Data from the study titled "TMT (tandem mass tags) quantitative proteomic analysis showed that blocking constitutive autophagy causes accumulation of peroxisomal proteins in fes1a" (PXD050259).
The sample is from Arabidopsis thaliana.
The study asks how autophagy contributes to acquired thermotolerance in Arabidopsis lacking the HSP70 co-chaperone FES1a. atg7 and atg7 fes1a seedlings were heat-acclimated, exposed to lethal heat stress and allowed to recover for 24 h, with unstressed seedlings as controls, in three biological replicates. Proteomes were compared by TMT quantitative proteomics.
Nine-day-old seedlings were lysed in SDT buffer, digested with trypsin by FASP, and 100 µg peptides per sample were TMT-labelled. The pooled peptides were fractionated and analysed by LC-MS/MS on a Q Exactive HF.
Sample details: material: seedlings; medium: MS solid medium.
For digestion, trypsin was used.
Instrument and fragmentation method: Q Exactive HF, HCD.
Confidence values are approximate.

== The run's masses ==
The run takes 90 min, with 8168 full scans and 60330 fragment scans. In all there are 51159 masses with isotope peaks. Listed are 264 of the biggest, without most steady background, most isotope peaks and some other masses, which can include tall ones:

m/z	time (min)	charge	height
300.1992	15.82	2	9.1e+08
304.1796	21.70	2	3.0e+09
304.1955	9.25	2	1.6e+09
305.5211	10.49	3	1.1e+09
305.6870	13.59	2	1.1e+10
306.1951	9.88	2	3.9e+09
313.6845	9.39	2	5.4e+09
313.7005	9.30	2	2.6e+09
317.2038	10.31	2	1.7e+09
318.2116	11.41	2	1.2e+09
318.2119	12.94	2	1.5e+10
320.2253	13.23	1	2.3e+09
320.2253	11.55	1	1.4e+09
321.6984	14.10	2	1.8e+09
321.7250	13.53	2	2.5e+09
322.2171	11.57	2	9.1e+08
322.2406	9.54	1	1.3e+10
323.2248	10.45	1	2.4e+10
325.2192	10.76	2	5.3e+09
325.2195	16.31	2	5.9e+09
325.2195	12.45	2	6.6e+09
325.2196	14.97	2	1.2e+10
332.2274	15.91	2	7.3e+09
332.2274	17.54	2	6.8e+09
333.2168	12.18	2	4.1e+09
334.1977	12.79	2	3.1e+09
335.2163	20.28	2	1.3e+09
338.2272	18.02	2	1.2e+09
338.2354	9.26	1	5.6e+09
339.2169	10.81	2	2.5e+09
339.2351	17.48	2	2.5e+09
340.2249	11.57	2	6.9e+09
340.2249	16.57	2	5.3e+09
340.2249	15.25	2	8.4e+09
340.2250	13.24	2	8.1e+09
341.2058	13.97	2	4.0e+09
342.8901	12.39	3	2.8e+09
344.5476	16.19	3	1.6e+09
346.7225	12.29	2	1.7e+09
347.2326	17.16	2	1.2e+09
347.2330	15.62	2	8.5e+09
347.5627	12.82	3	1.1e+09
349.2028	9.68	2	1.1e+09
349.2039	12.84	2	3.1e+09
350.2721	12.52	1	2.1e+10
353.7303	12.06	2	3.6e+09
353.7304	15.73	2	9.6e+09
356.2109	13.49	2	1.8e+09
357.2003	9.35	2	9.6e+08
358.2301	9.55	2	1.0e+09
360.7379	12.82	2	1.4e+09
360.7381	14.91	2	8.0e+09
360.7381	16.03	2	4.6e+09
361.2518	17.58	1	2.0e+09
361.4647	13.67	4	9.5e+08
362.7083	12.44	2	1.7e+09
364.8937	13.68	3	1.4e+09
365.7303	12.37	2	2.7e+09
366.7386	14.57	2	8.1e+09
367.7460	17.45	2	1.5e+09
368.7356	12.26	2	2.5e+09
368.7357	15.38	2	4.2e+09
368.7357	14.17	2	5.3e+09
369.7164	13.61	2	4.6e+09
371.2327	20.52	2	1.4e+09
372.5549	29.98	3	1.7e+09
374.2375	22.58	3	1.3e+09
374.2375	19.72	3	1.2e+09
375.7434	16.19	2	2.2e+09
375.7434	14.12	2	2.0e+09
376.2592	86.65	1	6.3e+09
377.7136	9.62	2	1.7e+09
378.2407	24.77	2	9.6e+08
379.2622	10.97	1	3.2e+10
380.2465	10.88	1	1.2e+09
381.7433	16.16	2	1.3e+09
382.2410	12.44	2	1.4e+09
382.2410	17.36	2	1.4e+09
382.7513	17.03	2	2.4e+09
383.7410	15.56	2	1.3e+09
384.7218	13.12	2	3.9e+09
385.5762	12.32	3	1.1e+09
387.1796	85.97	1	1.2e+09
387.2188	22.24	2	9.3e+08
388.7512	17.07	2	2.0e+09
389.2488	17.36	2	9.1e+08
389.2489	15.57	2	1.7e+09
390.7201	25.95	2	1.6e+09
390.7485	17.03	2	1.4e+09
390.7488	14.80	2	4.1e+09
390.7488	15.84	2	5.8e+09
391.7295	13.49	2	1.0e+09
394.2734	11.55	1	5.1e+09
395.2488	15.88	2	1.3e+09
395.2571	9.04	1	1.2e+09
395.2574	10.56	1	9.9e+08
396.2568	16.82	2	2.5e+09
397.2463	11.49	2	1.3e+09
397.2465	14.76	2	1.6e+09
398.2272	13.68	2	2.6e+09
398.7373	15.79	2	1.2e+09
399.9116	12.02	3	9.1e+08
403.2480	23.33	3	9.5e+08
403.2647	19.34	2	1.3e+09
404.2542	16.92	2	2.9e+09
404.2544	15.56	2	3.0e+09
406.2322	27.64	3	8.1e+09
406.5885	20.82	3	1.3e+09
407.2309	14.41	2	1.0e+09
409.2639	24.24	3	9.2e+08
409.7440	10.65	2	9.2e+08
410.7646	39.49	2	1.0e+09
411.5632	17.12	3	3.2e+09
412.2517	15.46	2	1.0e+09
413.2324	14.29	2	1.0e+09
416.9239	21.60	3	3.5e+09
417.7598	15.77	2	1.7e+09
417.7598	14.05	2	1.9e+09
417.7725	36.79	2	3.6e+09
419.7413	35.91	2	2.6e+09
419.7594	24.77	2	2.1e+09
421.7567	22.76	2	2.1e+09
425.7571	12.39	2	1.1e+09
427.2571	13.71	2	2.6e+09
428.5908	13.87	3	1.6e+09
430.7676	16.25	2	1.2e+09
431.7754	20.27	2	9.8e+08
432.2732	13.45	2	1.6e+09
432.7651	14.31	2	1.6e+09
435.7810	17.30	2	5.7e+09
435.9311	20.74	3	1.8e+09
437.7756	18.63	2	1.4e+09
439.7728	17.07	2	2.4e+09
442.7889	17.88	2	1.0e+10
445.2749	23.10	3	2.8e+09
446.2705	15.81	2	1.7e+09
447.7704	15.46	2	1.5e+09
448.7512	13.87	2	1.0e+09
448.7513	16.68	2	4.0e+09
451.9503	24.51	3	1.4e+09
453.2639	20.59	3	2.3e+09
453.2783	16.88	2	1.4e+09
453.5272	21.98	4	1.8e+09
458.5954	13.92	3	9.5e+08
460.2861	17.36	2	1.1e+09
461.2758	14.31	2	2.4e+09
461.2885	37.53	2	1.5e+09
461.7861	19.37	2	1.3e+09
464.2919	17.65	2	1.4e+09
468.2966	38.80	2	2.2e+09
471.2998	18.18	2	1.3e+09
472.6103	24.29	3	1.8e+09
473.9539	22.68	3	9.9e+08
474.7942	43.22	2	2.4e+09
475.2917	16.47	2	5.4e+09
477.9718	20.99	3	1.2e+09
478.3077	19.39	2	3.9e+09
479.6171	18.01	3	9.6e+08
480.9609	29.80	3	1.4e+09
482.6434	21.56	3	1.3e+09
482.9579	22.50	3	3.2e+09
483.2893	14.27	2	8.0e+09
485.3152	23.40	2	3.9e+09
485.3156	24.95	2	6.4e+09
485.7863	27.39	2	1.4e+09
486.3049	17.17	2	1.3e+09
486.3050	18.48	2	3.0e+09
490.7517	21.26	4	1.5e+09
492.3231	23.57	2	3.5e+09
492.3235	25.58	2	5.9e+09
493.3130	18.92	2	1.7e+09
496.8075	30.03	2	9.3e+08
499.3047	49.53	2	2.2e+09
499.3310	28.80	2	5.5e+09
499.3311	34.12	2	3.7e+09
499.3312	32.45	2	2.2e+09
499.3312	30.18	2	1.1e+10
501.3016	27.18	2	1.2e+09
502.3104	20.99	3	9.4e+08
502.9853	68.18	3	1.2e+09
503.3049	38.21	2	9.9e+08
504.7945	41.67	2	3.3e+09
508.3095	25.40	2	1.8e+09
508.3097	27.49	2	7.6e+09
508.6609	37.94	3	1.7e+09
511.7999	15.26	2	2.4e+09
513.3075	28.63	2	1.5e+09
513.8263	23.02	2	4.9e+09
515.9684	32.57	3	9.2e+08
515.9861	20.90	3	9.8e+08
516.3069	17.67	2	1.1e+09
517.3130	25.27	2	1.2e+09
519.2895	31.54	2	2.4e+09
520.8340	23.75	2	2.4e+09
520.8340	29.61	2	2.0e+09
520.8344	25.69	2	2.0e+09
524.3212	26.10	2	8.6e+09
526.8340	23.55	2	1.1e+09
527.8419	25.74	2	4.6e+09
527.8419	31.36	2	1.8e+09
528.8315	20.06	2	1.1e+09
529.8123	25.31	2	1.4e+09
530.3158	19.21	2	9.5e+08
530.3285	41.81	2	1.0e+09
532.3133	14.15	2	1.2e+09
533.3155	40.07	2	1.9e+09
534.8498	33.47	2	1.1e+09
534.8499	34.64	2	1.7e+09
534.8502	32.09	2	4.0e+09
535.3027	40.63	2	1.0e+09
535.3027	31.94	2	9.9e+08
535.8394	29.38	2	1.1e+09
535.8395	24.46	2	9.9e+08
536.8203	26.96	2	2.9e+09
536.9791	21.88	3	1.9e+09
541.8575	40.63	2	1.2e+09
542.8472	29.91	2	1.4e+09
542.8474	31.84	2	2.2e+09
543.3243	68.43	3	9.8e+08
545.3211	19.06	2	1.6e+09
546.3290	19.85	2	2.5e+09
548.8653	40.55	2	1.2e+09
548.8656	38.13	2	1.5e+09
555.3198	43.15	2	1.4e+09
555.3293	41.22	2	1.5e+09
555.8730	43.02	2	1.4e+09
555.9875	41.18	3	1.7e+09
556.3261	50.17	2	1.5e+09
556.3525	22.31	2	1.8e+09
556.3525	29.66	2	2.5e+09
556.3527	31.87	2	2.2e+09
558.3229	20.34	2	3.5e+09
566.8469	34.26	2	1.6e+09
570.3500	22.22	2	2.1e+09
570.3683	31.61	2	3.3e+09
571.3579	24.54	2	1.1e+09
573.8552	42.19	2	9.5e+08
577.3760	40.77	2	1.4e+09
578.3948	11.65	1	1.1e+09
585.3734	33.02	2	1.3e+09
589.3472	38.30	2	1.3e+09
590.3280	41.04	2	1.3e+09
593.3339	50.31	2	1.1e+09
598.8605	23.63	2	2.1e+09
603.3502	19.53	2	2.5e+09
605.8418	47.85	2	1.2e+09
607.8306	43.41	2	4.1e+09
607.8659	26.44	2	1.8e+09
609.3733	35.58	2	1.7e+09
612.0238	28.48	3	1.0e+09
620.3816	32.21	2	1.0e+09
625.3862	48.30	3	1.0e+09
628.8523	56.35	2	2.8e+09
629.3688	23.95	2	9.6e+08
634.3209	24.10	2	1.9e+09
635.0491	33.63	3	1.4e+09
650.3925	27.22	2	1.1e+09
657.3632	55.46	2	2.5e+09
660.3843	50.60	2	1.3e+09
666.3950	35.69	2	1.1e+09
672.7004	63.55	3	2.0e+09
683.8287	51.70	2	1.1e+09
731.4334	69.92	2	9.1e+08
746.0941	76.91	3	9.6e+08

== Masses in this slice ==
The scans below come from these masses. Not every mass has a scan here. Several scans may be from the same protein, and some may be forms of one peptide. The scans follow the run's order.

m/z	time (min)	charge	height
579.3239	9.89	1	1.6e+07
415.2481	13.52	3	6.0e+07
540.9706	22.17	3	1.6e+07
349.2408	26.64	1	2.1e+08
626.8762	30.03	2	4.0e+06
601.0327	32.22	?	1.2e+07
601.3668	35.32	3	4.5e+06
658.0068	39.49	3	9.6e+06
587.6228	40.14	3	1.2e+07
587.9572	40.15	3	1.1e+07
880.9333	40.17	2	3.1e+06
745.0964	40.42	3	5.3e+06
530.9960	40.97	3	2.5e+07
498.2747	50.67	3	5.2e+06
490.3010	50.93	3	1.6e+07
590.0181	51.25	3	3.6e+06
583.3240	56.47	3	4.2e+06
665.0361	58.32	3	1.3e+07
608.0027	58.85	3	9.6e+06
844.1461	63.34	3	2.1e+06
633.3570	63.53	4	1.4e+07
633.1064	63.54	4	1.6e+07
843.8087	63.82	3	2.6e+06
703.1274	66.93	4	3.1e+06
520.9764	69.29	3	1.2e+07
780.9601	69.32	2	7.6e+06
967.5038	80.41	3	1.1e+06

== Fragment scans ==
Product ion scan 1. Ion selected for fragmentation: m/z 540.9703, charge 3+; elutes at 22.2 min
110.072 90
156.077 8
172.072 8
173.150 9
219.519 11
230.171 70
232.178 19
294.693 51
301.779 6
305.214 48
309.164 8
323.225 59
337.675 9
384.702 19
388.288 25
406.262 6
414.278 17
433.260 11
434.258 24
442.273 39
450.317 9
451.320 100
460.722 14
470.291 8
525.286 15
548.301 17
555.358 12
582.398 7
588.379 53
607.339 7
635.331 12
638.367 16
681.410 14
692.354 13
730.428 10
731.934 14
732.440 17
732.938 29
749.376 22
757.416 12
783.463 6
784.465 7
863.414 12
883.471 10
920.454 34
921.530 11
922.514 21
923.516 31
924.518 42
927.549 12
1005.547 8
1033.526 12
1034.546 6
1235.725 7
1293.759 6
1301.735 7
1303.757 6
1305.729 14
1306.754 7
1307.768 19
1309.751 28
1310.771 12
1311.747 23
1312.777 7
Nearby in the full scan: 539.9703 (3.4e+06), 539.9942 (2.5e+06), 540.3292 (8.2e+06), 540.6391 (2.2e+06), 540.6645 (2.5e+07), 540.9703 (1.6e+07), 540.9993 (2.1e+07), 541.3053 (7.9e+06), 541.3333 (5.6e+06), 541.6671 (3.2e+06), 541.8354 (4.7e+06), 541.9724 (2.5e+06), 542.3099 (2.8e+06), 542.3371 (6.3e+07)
Peaks accounted for:
y1+: 451.320
y2+: 588.379
y2++: 294.693
b1+: 434.258
b2+: 548.301
b3+: 635.331
b4+: 692.354
b5+: 749.376
b6+: 863.414
b8+: 1033.526
a1+: 406.262
a3+: 607.339
H immonium: 110.072
intact tag: 305.214
Peptide candidates:
1. [TMTpro]-ENSGGNGLHK[TMTpro] | 0.99

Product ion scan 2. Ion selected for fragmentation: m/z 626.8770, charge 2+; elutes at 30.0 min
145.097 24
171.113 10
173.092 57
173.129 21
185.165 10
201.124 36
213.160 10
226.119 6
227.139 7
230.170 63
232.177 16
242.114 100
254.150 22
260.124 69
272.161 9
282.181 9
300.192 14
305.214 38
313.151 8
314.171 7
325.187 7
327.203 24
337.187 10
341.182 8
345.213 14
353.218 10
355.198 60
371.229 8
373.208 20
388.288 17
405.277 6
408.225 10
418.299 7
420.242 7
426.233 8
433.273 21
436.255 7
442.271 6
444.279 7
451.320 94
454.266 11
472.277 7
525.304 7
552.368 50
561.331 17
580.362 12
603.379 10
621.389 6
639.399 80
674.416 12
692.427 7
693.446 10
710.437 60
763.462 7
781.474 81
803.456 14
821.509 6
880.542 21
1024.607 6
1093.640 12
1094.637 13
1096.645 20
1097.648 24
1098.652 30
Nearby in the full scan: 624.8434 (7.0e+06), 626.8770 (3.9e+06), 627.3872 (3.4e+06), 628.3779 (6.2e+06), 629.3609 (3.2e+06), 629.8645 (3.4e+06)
Peaks accounted for:
y1+: 451.320
y2+: 552.368
y3+: 639.399
y4+: 710.437
y5+: 781.474
y6+: 880.542
b2+: 173.092
b3+: 260.124
b4+: 373.208
b5+: 472.277
y3-H2O+: 621.389
y4-H2O+: 692.427
y5-H2O+: 763.462
b3-H2O+: 242.114
b4-H2O+: 355.198
b5-H2O+: 454.266
b6-H2O+: 525.304
a2+: 145.097
a4+: 345.213
a5+: 444.279
internal VA: 171.113
internal SL-CO: 173.129
internal LV-CO: 185.165
internal SL: 201.124
internal LV: 213.160
internal ASL-H2O: 254.150
internal ASL: 272.161
internal SLV-H2O: 282.181
internal SLV: 300.192
internal ASLV: 371.229
intact tag: 305.214
Peptide candidates:
1. TASLVAASTK[TMTpro] | 0.99

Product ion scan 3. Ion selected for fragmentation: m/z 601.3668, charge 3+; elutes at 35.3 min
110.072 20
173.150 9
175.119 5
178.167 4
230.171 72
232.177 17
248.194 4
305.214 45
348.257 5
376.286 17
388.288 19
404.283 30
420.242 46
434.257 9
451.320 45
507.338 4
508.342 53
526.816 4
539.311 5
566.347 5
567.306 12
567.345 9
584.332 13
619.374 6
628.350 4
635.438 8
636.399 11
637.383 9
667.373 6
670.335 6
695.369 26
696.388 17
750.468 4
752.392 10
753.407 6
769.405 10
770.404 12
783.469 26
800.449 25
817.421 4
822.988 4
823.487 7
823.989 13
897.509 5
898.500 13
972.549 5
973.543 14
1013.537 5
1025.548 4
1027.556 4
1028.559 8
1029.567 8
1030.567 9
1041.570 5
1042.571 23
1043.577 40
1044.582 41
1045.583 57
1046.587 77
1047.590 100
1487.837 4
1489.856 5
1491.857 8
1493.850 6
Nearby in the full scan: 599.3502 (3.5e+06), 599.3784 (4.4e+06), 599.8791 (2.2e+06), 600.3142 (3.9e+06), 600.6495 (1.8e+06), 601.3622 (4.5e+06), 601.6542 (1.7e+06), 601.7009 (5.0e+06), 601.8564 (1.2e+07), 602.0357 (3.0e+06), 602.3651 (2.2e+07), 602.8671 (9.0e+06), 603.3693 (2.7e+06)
Peaks accounted for:
y1+: 451.320
y3+: 635.438
y4+: 750.468
b1+: 434.257
b4++: 526.816
b5++: 584.332
intact tag: 305.214
Peptide candidates:
1. [TMTpro]-EK[TMTpro]ADDAIK[TMTpro] | 0.90

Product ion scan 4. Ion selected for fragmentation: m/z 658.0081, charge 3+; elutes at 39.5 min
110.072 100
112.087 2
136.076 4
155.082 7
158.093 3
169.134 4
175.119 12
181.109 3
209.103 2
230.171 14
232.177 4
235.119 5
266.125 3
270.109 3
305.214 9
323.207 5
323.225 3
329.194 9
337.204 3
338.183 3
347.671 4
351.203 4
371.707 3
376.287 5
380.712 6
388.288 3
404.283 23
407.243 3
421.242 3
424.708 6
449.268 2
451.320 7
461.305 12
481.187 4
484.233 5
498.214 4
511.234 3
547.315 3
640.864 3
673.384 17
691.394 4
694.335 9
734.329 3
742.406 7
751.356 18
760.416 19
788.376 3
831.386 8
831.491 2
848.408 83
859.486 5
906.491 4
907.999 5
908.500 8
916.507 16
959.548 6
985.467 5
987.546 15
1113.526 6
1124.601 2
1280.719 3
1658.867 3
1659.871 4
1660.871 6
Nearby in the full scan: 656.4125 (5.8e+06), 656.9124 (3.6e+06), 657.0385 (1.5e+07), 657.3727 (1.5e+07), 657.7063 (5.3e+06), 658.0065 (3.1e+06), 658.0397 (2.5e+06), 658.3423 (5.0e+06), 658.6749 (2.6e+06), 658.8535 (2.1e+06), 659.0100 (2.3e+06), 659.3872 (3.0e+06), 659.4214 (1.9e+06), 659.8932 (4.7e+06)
Peaks accounted for:
y1+: 175.119
y2+: 338.183
y3+: 498.214
y5+: 694.335
y5++: 347.671
y6+: 751.356
y7+: 848.408
y7++: 424.708
y8+: 985.467
y10+: 1113.526
b1+: 404.283
b2+: 461.305
b4+: 673.384
b5+: 760.416
b6+: 859.486
b7+: 916.507
b8+: 987.546
b9+: 1124.601
y1-NH3+: 158.093
y3-NH3+: 481.187
y6-NH3+: 734.329
y7-NH3+: 831.386
b5-H2O+: 742.406
a1+: 376.287
a6+: 831.491
a8+: 959.548
internal GP: 155.082
internal AH-CO: 181.109
internal AH: 209.103
internal HP: 235.119
internal GAH: 266.125
internal GPD: 270.109
internal PGPV: 351.203
internal PGPVC[Carbamidomethyl]: 511.234
H immonium: 110.072
R-NH3 immonium: 112.087
Y immonium: 136.076
intact tag: 305.214
Peptide candidates:
1. [TMTpro]-VGPDSVGAHPGPVC[Carbamidomethyl]YR | 0.99

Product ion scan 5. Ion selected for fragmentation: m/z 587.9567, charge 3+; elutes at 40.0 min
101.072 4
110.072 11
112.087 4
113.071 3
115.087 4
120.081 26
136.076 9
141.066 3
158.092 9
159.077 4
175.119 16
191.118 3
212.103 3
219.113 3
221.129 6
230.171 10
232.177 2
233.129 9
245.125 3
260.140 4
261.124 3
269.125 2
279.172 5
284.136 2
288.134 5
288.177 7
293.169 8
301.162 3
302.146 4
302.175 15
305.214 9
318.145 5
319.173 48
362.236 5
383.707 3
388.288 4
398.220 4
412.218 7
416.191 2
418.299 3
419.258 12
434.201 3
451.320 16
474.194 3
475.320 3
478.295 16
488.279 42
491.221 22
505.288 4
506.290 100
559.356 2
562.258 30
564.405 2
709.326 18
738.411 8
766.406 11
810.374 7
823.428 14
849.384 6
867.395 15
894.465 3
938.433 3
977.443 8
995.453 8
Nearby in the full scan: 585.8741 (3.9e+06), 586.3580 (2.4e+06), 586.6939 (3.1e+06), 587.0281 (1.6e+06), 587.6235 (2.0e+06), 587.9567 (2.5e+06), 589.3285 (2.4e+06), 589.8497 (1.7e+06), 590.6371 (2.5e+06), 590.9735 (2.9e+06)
Peaks accounted for:
y1+: 175.119
y3+: 319.173
y4+: 434.201
y5+: 491.221
y6+: 562.258
y7+: 709.326
y8+: 810.374
y9+: 867.395
y10+: 938.433
y11+: 995.453
b1+: 362.236
b2+: 419.258
b3+: 506.290
b5+: 766.406
b6+: 823.428
b7+: 894.465
y1-NH3+: 158.092
y2-NH3+: 245.125
y3-H2O+: 301.162
y3-NH3+: 302.146
y4-H2O+: 416.191
y5-NH3+: 474.194
y9-H2O+: 849.384
y11-H2O+: 977.443
b3-H2O+: 488.279
a3+: 478.295
a5+: 738.411
internal GT-H2O: 141.066
internal GT: 159.077
internal FA-CO: 191.118
internal FA: 219.113
internal PY-CO: 233.129
internal PY: 261.124
internal PYG: 318.145
R-NH3 immonium: 112.087
F immonium: 120.081
Y immonium: 136.076
intact tag: 305.214
Peptide candidates:
1. [TMTpro]-GGSPYGAGTFAGDGSR with an M+1 precursor | 0.99

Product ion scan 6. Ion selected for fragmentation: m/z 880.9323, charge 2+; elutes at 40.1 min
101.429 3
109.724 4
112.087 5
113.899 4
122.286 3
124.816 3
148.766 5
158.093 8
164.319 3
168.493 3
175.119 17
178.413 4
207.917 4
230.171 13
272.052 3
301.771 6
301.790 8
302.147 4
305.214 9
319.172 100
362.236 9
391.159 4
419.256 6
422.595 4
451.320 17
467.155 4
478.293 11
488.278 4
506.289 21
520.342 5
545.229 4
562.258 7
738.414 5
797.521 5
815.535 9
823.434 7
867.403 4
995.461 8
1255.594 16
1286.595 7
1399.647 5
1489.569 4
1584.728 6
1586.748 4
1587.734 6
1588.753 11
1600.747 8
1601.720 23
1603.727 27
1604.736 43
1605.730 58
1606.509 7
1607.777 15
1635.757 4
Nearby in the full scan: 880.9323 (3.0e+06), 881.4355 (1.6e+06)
Peaks accounted for:
y1+: 175.119
y3+: 319.172
y6+: 562.258
y9+: 867.403
y11+: 995.461
y13+: 1255.594
y15+: 1399.647
b1+: 362.236
b2+: 419.256
b3+: 506.289
b6+: 823.434
b15+: 1586.748
y1-NH3+: 158.093
y3-NH3+: 302.147
y6-NH3+: 545.229
b3-H2O+: 488.278
a3+: 478.293
R-NH3 immonium: 112.087
intact tag: 305.214
Peptide candidates:
1. [TMTpro]-GGSPYGAGTFAGDGSR | 0.99

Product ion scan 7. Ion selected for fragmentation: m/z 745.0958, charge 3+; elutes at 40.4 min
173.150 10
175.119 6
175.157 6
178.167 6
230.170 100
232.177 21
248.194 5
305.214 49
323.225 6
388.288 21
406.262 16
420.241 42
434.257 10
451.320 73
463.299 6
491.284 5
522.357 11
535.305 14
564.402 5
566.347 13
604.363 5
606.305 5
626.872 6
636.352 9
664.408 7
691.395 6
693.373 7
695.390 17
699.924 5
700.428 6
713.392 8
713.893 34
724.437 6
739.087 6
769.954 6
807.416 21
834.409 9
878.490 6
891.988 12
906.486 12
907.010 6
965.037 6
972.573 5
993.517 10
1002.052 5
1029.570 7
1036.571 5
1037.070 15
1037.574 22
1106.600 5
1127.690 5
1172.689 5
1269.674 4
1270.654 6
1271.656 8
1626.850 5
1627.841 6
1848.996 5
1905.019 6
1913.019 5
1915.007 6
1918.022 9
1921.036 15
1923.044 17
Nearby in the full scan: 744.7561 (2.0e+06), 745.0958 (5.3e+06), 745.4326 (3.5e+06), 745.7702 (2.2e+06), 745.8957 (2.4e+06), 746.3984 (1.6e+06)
Peaks accounted for:
y1+: 451.320
y2+: 566.347
y3+: 695.390
y4+: 1127.690
y6++: 664.408
b1+: 406.262
b2+: 535.305
b3+: 636.352
b4+: 693.373
b5+: 807.416
b6+: 906.486
b7+: 993.517
b8+: 1106.600
b9++: 769.954
b11++: 891.988
a6+: 878.490
intact tag: 305.214
Peptide candidates:
1. [TMTpro]-TETGNVSLK[TMTpro]EDK[TMTpro] | 0.90

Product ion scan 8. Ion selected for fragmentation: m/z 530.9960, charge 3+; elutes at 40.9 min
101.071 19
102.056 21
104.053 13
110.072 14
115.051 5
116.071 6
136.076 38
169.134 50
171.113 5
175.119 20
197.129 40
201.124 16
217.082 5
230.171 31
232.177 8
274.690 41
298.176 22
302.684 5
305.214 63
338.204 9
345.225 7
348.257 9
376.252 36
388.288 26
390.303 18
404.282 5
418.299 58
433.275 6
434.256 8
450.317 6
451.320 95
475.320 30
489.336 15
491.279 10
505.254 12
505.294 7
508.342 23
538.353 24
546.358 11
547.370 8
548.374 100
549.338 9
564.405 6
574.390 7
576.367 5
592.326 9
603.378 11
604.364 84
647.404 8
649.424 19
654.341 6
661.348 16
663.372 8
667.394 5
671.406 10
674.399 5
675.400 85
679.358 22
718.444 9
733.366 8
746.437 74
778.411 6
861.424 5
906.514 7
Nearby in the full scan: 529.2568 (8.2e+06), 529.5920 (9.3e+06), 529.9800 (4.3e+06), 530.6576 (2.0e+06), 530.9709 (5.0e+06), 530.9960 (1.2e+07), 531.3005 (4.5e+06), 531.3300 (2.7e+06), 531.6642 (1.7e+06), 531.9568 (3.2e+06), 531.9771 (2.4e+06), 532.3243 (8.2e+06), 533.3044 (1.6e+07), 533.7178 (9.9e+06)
Peaks accounted for:
y1+: 451.320
y2+: 548.374
y2++: 274.690
y3+: 649.424
b1+: 376.252
b2+: 475.320
b3+: 604.364
b4+: 675.400
b5+: 746.437
a1+: 348.257
a3+: 576.367
a4+: 647.404
a5+: 718.444
internal PV-CO: 169.134
internal PV: 197.129
internal VT: 201.124
internal PVT: 298.176
E immonium: 102.056
intact tag: 305.214
Peptide candidates:
1. [TMTpro]-AVEAAPVTPK[TMTpro] | 0.99

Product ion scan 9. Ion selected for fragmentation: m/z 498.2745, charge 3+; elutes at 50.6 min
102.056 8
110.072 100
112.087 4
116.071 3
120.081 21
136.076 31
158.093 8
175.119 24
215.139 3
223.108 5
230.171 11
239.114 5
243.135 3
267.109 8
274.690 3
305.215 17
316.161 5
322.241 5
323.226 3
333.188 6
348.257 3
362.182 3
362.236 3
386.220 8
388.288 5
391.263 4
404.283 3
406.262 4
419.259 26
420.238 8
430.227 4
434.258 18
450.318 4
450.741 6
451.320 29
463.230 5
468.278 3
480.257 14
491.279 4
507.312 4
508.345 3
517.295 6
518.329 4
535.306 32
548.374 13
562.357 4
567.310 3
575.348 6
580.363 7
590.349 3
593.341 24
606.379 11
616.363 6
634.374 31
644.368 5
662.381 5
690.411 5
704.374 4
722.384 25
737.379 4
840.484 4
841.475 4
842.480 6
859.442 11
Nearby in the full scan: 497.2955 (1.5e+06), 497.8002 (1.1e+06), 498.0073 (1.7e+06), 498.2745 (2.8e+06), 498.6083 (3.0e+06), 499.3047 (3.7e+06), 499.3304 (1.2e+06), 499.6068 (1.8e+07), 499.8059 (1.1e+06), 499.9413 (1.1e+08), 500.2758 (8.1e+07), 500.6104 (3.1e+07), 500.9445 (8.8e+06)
Peaks accounted for:
y1+: 175.119
y3+: 333.188
y4+: 480.257
y5+: 593.341
y6+: 722.384
y7+: 859.442
y7++: 430.227
b1+: 434.258
b2+: 535.306
b3+: 634.374
b4++: 386.220
b5++: 450.741
y1-NH3+: 158.093
y3-NH3+: 316.161
y4-NH3+: 463.230
y6-H2O+: 704.374
b2-H2O+: 517.295
b3-H2O+: 616.363
a1+: 406.262
a2+: 507.312
a3+: 606.379
internal EL-CO: 215.139
internal HE-CO: 239.114
internal EL: 243.135
internal HE: 267.109
E immonium: 102.056
H immonium: 110.072
R-NH3 immonium: 112.087
F immonium: 120.081
intact tag: 305.215
Peptide candidates:
1. [TMTpro]-ETVHELFGTR | 0.99

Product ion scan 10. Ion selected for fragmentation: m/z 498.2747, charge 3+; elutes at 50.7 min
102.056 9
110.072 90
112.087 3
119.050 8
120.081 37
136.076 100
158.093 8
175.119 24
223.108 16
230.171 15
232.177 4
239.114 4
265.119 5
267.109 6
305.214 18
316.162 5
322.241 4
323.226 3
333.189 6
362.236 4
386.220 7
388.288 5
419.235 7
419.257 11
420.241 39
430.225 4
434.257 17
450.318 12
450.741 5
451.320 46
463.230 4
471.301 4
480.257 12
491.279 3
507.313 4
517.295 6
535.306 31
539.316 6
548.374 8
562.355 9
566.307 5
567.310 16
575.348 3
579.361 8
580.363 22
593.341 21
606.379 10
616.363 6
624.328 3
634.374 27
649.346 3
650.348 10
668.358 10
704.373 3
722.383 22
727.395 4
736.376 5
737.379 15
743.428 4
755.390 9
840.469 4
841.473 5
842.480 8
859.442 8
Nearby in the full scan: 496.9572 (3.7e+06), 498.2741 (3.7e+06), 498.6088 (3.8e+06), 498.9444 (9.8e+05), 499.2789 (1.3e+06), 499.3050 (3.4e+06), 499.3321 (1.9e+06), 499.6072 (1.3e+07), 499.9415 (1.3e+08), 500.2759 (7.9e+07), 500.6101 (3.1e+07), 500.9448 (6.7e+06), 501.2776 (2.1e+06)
Same precursor as scan 9 and at about the same time. Shared peaks include that scan's b5++, y1+, y3+, y4+, y5+, y6+, y7+ and y7++.
Peaks accounted for:
y1+: 175.119
y3+: 333.189
y4+: 480.257
y5+: 593.341
y6+: 722.383
y7+: 859.442
y7++: 430.225
b1+: 434.257
b2+: 535.306
b3+: 634.374
b4++: 386.220
b5++: 450.741
y1-NH3+: 158.093
y3-NH3+: 316.162
y4-NH3+: 463.230
y6-H2O+: 704.373
b2-H2O+: 517.295
b3-H2O+: 616.363
a2+: 507.313
a3+: 606.379
internal HE-CO: 239.114
internal HE: 267.109
E immonium: 102.056
H immonium: 110.072
R-NH3 immonium: 112.087
F immonium: 120.081
intact tag: 305.214
Peptide candidates:
1. [TMTpro]-ETVHELFGTR | 0.99

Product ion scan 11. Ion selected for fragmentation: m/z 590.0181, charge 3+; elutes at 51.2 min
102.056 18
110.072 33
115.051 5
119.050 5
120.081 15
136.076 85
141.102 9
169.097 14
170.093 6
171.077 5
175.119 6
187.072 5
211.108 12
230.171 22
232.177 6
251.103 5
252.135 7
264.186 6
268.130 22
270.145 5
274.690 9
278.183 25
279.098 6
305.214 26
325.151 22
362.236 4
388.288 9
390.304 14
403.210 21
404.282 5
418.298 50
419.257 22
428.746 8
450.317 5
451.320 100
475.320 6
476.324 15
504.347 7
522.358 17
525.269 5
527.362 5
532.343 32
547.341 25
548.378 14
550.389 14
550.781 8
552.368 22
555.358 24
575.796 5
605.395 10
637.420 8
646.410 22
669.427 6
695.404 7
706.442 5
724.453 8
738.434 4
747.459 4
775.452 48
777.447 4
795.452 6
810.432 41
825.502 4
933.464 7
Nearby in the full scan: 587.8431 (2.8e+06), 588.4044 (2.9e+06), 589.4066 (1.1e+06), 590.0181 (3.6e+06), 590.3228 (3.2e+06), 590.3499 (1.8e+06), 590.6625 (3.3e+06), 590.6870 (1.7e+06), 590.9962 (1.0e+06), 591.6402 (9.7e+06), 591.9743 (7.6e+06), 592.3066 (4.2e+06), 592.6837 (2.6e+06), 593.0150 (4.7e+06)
Peaks accounted for:
y1+: 451.320
y2+: 550.389
y3+: 637.420
y4+: 724.453
y5+: 825.502
b1+: 418.298
b2+: 547.341
b3+: 646.410
b4+: 775.452
y4-H2O+: 706.442
a1+: 390.304
a4+: 747.459
internal PAT-H2O: 252.135
internal PAT: 270.145
E immonium: 102.056
intact tag: 305.214
Peptide candidates:
1. [TMTpro]-IEVEPATSSVK[TMTpro] | 0.99
Further peaks fit a co-eluting peptide: [TMTpro]-NLYDYGGETK[TMTpro] (3+, m/z 589.99): b2+ 532.343, y2+ 552.368, b3+ 695.404, y4+ 738.434, y5+ 795.452, b4+ 810.432

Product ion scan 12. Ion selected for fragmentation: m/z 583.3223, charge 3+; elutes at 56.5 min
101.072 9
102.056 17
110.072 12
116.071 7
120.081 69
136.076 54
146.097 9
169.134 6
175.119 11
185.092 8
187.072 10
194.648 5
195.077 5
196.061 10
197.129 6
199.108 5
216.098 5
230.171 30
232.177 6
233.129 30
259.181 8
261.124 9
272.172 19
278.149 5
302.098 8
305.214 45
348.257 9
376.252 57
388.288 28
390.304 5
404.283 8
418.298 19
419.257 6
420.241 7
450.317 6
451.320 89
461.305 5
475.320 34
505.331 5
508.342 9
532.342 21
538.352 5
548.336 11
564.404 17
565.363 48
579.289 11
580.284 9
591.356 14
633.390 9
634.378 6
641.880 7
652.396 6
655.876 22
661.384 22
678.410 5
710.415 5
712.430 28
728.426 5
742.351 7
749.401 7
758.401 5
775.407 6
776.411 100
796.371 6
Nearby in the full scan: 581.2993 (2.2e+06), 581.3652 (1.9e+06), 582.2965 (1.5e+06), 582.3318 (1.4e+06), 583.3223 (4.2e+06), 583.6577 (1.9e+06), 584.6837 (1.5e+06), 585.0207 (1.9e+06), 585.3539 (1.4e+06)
Peaks accounted for:
y1+: 451.320
y2+: 565.363
y3+: 712.430
b1+: 376.252
b2+: 475.320
b3+: 532.342
b4+: 661.384
b5+: 776.411
y2-NH3+: 548.336
b5-H2O+: 758.401
a1+: 348.257
a4+: 633.390
internal GE: 187.072
internal PY-CO: 233.129
internal PY: 261.124
internal GED: 302.098
E immonium: 102.056
F immonium: 120.081
Y immonium: 136.076
intact tag: 305.214
Peptide candidates:
1. [TMTpro]-AVGEDPYFNK[TMTpro] | 0.99

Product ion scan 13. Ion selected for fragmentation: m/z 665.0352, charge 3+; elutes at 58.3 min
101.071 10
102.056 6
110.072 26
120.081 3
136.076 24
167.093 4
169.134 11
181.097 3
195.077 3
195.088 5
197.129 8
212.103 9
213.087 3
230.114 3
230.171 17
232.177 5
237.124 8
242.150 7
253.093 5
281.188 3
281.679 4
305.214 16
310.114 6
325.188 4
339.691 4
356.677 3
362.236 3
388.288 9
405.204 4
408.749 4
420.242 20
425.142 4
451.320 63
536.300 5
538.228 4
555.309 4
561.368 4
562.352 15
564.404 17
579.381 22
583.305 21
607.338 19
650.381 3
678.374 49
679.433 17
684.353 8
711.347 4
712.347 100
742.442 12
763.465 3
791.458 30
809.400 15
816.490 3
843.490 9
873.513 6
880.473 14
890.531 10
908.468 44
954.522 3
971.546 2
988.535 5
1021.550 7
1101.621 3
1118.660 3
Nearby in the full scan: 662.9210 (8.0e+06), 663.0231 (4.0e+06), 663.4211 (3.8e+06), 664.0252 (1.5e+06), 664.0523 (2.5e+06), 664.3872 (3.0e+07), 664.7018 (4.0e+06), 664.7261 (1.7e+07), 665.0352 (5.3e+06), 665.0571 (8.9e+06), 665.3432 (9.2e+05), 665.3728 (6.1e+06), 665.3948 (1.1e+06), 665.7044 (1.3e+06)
Peaks accounted for:
y1+: 451.320
y2+: 579.381
y3+: 742.442
y4+: 843.490
y5+: 971.546
b1+: 420.242
b2+: 583.305
b3+: 712.347
b4+: 809.400
b5+: 908.468
b6+: 1021.550
y2-H2O+: 561.368
y2-NH3+: 562.352
y2-NH3++: 281.679
y5-NH3+: 954.522
a2+: 555.309
a3+: 684.353
a5+: 880.473
internal PV-CO: 169.134
internal PV: 197.129
internal QT-H2O: 212.103
internal QT: 230.114
internal IQ: 242.150
Q immonium: 101.071
E immonium: 102.056
Y immonium: 136.076
intact tag: 305.214
Peptide candidates:
1. [TMTpro]-DYEPVIQTYQK[TMTpro] with an M+1 precursor | 0.90

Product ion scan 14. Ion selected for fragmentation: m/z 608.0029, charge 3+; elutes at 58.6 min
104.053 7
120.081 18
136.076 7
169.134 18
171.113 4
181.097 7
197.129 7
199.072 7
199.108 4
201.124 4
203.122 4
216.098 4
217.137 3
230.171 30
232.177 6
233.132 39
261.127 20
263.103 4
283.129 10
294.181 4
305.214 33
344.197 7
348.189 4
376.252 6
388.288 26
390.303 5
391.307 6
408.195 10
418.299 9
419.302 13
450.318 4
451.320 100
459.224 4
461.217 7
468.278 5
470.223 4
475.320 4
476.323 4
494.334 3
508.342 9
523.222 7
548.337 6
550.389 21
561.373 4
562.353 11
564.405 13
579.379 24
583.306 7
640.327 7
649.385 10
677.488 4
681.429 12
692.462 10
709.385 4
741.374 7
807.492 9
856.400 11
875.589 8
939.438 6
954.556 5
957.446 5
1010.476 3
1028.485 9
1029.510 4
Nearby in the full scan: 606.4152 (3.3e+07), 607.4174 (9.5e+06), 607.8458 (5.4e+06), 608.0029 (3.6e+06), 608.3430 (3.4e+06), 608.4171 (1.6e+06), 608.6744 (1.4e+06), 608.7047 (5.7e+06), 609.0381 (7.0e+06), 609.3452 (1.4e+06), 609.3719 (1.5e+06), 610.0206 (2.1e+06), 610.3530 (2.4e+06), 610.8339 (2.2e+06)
Peaks accounted for:
y1+: 451.320
y2+: 550.389
y3+: 681.429
b1+: 468.278
b2+: 583.306
b3+: 640.327
b4+: 741.374
b5+: 856.400
b6+: 957.446
b7+: 1028.485
b6-H2O+: 939.438
b7-H2O+: 1010.476
M immonium: 104.053
Y immonium: 136.076
intact tag: 305.214
Peptide candidates:
1. [TMTpro]-YDGTDTAIMVK[TMTpro] | 0.99

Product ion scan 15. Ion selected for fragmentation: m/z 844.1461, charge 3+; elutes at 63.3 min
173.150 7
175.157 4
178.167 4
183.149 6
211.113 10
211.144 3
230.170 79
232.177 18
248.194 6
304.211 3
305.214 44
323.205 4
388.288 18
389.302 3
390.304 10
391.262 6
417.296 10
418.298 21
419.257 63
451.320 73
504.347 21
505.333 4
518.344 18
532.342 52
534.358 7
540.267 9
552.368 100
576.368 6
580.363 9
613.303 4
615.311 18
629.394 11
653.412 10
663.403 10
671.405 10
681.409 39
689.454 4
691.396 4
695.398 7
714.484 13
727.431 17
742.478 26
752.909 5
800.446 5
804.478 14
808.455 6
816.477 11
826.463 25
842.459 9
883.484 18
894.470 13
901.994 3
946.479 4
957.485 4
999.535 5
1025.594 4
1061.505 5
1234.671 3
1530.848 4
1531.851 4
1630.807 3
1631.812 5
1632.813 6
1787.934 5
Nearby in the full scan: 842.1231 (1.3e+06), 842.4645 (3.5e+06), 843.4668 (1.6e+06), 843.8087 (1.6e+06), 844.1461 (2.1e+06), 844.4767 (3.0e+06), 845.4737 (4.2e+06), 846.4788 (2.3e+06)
Peaks accounted for:
y2+: 580.363
y3+: 727.431
y4+: 842.459
y5+: 957.485
y6++: 695.398
y7++: 752.909
y10+: 1787.934
y10++: 894.470
y12++: 999.535
b1+: 419.257
b2+: 532.342
b3+: 629.394
b4+: 742.478
b7+: 1025.594
b11++: 901.994
a1+: 391.262
a2+: 504.347
a4+: 714.484
internal PADDK[TMTpro]D: 946.479
intact tag: 305.214
Peptide candidates:
1. [TMTpro]-NLPIPADDK[TMTpro]DDFK[TMTpro]E with an M+1 precursor | 0.99

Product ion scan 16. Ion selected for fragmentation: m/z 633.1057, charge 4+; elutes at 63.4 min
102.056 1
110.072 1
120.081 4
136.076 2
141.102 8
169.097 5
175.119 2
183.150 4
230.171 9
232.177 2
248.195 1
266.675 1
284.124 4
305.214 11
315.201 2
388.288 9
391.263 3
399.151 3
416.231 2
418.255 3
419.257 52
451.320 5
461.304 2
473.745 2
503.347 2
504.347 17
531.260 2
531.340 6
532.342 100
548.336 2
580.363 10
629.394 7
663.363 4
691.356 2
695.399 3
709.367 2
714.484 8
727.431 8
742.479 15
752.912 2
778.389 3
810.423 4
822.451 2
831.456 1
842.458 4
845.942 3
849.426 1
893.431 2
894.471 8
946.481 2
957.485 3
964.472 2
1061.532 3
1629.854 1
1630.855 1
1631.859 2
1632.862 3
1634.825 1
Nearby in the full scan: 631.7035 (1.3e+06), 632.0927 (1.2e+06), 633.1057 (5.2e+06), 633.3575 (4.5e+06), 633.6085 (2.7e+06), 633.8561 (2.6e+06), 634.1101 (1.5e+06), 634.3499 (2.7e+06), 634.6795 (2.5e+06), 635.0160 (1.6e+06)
Peaks accounted for:
y2+: 580.363
y3+: 727.431
y4+: 842.458
y5+: 957.485
y6++: 695.399
y7++: 752.912
y8++: 810.423
y9++: 845.942
y10++: 894.471
b1+: 419.257
b2+: 532.342
b3+: 629.394
b4+: 742.479
a1+: 391.263
a2+: 504.347
a4+: 714.484
internal PA-CO: 141.102
internal PA: 169.097
internal PAD: 284.124
internal PADD: 399.151
internal DK[TMTpro]: 548.336
internal DDK[TMTpro]: 663.363
internal DDK[TMTpro]D: 778.389
internal PADDK[TMTpro]: 831.456
internal PADDK[TMTpro]D: 946.481
E immonium: 102.056
F immonium: 120.081
intact tag: 305.214
Peptide candidates:
1. [TMTpro]-NLPIPADDK[TMTpro]DDFK[TMTpro]E | 0.99

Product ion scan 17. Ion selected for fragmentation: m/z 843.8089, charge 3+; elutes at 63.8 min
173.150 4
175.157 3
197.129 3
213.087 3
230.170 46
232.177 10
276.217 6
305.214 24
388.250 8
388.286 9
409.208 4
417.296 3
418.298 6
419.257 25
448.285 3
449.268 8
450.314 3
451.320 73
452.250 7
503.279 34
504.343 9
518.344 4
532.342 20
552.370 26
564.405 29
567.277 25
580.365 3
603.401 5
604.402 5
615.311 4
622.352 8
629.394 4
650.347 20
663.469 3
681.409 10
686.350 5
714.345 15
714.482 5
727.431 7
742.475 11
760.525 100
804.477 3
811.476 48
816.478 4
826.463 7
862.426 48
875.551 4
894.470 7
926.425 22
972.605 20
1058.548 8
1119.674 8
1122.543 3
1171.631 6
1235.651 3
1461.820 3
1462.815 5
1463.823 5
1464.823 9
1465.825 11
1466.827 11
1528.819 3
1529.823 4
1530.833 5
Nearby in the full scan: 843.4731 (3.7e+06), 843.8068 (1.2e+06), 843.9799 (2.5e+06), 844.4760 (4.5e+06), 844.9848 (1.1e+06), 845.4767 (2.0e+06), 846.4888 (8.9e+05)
The same neutral mass as scan 16, in a different charge state and at about the same time. Shared peaks include scan 16's b1+, b2+, b3+, b4+, y2+, y3+ and y10++.
Peaks accounted for:
y2+: 580.365
y3+: 727.431
y10++: 894.470
b1+: 419.257
b2+: 532.342
b3+: 629.394
b4+: 742.475
a2+: 504.343
a4+: 714.482
intact tag: 305.214
Peptide candidates:
1. [TMTpro]-NLPIPADDK[TMTpro]DDFK[TMTpro]E | 0.90
Further peaks fit a co-eluting peptide: [TMTpro]-M[Oxidation]DFPDPVIK[TMTpro] (2+, m/z 843.47): y1+ 451.320, y2+ 564.405, b2+ 567.277, y3+ 663.469, b3+ 714.345, y4+ 760.525, y5+ 875.551, b5+ 926.425, y6+ 972.605, y7+ 1119.674, b7+ 1122.543

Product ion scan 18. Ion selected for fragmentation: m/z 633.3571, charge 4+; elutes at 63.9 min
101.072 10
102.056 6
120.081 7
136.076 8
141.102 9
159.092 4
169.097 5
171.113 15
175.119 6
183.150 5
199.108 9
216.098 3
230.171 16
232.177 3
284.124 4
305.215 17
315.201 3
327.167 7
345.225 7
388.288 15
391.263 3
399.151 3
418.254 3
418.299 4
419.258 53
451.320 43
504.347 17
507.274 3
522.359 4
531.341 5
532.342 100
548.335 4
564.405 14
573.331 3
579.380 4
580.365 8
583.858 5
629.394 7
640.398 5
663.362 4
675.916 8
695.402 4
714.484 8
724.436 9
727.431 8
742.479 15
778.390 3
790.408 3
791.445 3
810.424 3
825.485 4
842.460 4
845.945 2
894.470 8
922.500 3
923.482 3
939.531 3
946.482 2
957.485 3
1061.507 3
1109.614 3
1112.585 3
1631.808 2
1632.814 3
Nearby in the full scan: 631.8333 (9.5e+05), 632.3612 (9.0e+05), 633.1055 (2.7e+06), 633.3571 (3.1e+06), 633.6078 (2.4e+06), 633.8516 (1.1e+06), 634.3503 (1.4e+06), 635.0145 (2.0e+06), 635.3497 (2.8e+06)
Peaks accounted for:
y2+: 580.365
y3+: 727.431
y4+: 842.460
y5+: 957.485
y6++: 695.402
y8++: 810.424
y9++: 845.945
y10++: 894.470
b1+: 419.258
b2+: 532.342
b3+: 629.394
b4+: 742.479
a1+: 391.263
a2+: 504.347
a4+: 714.484
internal PA-CO: 141.102
internal PA: 169.097
internal PAD: 284.124
internal PADD: 399.151
internal DK[TMTpro]: 548.335
internal DDK[TMTpro]: 663.362
internal DDK[TMTpro]D: 778.390
internal PADDK[TMTpro]D: 946.482
E immonium: 102.056
F immonium: 120.081
intact tag: 305.215
Peptide candidates:
1. [TMTpro]-NLPIPADDK[TMTpro]DDFK[TMTpro]E with an M+1 precursor | 0.99

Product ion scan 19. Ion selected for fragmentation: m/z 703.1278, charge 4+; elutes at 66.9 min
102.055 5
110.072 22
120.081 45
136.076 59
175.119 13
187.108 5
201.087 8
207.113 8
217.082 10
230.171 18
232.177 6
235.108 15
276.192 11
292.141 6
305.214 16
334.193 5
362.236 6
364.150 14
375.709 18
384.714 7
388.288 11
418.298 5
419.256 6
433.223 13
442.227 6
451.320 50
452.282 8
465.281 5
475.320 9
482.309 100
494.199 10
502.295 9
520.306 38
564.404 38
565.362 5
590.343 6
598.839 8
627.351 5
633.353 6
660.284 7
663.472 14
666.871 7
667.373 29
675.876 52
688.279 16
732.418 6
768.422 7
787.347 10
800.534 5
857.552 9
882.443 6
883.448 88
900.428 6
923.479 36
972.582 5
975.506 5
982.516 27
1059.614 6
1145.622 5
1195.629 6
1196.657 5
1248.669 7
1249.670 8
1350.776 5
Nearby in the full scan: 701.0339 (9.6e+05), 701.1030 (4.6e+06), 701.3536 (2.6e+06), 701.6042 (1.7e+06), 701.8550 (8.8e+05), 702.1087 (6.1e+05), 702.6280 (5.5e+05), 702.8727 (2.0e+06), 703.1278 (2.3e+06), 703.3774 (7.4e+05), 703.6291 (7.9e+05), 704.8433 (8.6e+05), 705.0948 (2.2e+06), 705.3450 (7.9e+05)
Peaks accounted for:
y1+: 451.320
y2+: 564.404
y3+: 663.472
y4+: 800.534
y5+: 857.552
y6+: 972.582
y7+: 1059.614
y8++: 598.839
y9++: 627.351
y10++: 675.876
y11++: 732.418
y19++: 1195.629
b1+: 362.236
b2+: 419.256
b3+: 520.306
b4+: 667.373
b5+: 768.422
b6+: 883.448
b7+: 982.516
y10-H2O++: 666.871
b3-H2O+: 502.295
internal AE: 201.087
internal YA-CO: 207.113
internal TD: 217.082
internal YA: 235.108
internal PGH: 292.141
internal FTD: 364.150
internal PGHSD: 494.199
E immonium: 102.055
H immonium: 110.072
F immonium: 120.081
Y immonium: 136.076
intact tag: 305.214
Peptide candidates:
1. [TMTpro]-GGTFTDVYAEIPGHSDGHVLK[TMTpro] with an M+1 precursor | 0.99

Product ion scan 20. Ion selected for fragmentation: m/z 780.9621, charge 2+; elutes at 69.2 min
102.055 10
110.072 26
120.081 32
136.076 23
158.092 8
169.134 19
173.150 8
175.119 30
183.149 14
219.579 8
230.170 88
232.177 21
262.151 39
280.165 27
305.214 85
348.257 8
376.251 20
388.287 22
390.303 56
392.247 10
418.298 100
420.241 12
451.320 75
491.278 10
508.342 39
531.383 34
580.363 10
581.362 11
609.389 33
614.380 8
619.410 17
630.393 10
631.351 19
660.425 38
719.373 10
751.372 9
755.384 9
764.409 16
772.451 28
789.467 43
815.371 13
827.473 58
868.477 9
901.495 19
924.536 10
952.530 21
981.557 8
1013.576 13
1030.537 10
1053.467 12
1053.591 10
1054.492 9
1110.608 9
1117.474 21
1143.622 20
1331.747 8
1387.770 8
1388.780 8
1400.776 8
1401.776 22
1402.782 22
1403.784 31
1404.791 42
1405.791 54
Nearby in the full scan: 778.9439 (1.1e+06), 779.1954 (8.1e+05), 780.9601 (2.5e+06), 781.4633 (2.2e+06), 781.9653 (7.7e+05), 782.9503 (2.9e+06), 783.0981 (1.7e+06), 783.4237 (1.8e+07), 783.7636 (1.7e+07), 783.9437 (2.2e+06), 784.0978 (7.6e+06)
Peaks accounted for:
y1+: 451.320
y2+: 508.342
y3+: 609.389
y4+: 772.451
y5+: 901.495
y6+: 1030.537
y7+: 1143.622
b1+: 418.298
b2+: 531.383
b3+: 660.425
b4+: 789.467
b5+: 952.530
b7+: 1110.608
a1+: 390.303
a5+: 924.536
E immonium: 102.055
Y immonium: 136.076
intact tag: 305.214
Peptide candidates:
1. [TMTpro]-ILEEYTGK[TMTpro] | 0.99

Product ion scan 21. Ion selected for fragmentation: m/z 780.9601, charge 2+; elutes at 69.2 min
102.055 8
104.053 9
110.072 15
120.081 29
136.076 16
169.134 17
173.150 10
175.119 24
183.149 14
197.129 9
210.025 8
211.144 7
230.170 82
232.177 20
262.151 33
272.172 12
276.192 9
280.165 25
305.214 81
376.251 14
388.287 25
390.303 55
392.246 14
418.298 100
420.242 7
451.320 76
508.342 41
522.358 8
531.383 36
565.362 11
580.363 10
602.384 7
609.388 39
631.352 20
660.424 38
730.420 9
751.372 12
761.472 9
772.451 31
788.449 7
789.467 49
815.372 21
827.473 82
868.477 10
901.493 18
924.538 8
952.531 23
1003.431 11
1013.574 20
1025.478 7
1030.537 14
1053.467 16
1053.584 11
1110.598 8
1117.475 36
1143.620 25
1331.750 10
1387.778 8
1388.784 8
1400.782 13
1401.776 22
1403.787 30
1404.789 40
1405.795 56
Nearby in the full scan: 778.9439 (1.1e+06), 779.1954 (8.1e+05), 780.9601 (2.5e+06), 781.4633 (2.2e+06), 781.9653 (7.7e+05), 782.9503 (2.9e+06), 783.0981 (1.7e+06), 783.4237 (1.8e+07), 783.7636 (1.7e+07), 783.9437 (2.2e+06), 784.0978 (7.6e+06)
Same precursor as scan 20 and at about the same time. The peaks in common include that scan's b7+, y1+, y2+, y3+, y4+, y5+, y6+ and y7+.
Peaks accounted for:
y1+: 451.320
y2+: 508.342
y3+: 609.388
y4+: 772.451
y5+: 901.493
y6+: 1030.537
y7+: 1143.620
b1+: 418.298
b2+: 531.383
b3+: 660.424
b4+: 789.467
b5+: 952.531
b6+: 1053.584
b7+: 1110.598
a1+: 390.303
a4+: 761.472
a5+: 924.538
E immonium: 102.055
Y immonium: 136.076
intact tag: 305.214
Peptide candidates:
1. [TMTpro]-ILEEYTGK[TMTpro] | 0.99

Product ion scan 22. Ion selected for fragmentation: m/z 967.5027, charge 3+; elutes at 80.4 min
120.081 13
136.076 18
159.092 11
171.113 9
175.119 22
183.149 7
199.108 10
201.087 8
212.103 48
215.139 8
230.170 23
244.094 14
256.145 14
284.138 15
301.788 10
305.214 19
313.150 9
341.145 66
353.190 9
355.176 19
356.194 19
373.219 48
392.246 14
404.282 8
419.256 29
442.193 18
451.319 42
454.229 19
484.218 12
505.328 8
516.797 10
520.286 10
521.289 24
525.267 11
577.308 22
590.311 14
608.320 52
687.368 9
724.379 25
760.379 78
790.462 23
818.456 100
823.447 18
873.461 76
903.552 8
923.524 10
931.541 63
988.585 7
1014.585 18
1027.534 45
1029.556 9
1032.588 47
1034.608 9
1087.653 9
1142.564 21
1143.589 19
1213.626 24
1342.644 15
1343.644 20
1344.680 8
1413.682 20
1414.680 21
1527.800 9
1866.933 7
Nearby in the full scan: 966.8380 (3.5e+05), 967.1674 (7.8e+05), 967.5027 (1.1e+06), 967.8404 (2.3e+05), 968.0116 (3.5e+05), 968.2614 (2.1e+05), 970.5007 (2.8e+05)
Peaks accounted for:
y1+: 175.119
y3+: 373.219
y4+: 520.286
y5+: 577.308
y6+: 724.379
y7+: 823.447
y9+: 1027.534
y10+: 1142.564
y12+: 1342.644
y13+: 1413.682
b1+: 392.246
b2+: 521.289
b3+: 608.320
b5+: 818.456
b6+: 931.541
b7+: 1032.588
y3-NH3+: 356.194
b3-H2O+: 590.311
b4-H2O+: 687.368
b7-H2O+: 1014.585
a5+: 790.462
a6+: 903.552
internal TP-CO: 171.113
internal TP: 199.108
internal AE: 201.087
internal PN: 212.103
internal IT: 215.139
internal NE: 244.094
internal TPN: 313.150
internal PNE: 341.145
internal TPNE: 442.193
internal PNEL: 454.229
internal PNELA: 525.267
F immonium: 120.081
intact tag: 305.214
y12+ iso1: 1343.644
y13+ iso1: 1414.680
Peptide candidates:
1. [TMTpro]-SESPIITPNELAEADGFVFGFPTR with an M+2 precursor | 0.98

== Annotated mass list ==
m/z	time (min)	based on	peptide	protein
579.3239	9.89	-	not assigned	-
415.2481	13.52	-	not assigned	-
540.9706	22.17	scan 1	[TMTpro]-ENSGGNGLHK[TMTpro]	OXP1
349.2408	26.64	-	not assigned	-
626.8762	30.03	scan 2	TASLVAASTK[TMTpro]	SPS1 (or a close relative)
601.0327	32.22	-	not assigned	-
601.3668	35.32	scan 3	[TMTpro]-EK[TMTpro]ADDAIK[TMTpro]	SPS1
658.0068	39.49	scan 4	[TMTpro]-VGPDSVGAHPGPVC[Carbamidomethyl]YR	OXP1
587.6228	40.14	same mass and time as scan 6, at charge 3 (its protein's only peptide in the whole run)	[TMTpro]-GGSPYGAGTFAGDGSR	FQR1 (or a close relative) (rests on one peptide)
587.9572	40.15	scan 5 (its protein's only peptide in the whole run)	[TMTpro]-GGSPYGAGTFAGDGSR with an M+1 precursor	FQR1 (or a close relative) (rests on one peptide)
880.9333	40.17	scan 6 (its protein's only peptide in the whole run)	[TMTpro]-GGSPYGAGTFAGDGSR	FQR1 (or a close relative) (rests on one peptide)
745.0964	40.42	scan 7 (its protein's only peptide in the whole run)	[TMTpro]-TETGNVSLK[TMTpro]EDK[TMTpro]	Dentin sialophosphoprotein-like protein (Q9M1S4) (rests on one peptide)
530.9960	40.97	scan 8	[TMTpro]-AVEAAPVTPK[TMTpro]	OXP1
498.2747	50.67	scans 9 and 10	[TMTpro]-ETVHELFGTR	SPS1 (or a close relative)
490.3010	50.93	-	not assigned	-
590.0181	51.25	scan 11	[TMTpro]-IEVEPATSSVK[TMTpro]	OXP1
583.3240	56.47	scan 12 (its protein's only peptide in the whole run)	[TMTpro]-AVGEDPYFNK[TMTpro]	RRP44A (rests on one peptide)
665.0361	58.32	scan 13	[TMTpro]-DYEPVIQTYQK[TMTpro] with an M+1 precursor	-
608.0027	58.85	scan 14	[TMTpro]-YDGTDTAIMVK[TMTpro]	OXP1
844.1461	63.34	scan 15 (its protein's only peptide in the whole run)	[TMTpro]-NLPIPADDK[TMTpro]DDFK[TMTpro]E with an M+1 precursor	BASS2 (rests on one peptide)
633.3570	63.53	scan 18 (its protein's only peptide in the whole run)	[TMTpro]-NLPIPADDK[TMTpro]DDFK[TMTpro]E with an M+1 precursor	BASS2 (rests on one peptide)
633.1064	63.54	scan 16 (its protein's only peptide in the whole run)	[TMTpro]-NLPIPADDK[TMTpro]DDFK[TMTpro]E	BASS2 (rests on one peptide)
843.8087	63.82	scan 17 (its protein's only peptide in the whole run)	[TMTpro]-NLPIPADDK[TMTpro]DDFK[TMTpro]E	BASS2 (rests on one peptide)
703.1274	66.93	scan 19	[TMTpro]-GGTFTDVYAEIPGHSDGHVLK[TMTpro] with an M+1 precursor	OXP1
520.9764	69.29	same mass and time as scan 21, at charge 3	[TMTpro]-ILEEYTGK[TMTpro]	OXP1
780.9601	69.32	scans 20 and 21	[TMTpro]-ILEEYTGK[TMTpro]	OXP1
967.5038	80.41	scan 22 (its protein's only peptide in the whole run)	[TMTpro]-SESPIITPNELAEADGFVFGFPTR with an M+2 precursor	FQR1 (rests on one peptide)

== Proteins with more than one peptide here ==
- Scans 1, 4, 8, 11, 14, 19, 20 and 21: 7 peptides of 5-oxoprolinase 1 (OXP1, Q9FIZ7). These scans cover residues 16-36, 56-63, 373-388, 586-596, 649-658, 719-729 and 1175-1184 of its 1266 residues.
- Scans 2, 3, 9 and 10: 3 peptides of Solanesyl diphosphate synthase 1, chloroplastic (SPS1, Q8S948). These scans cover residues 184-193, 258-267 and 373-380 of its 406 residues. 2 of the peptides could also come from a close relative.
- Scans 5, 6 and 22: 2 peptides of NAD(P)H dehydrogenase (quinone) FQR1 (FQR1, Q9LSQ5). These scans cover residues 58-81 and 160-175 of its 204 residues. 1 of the peptides could also come from a close relative.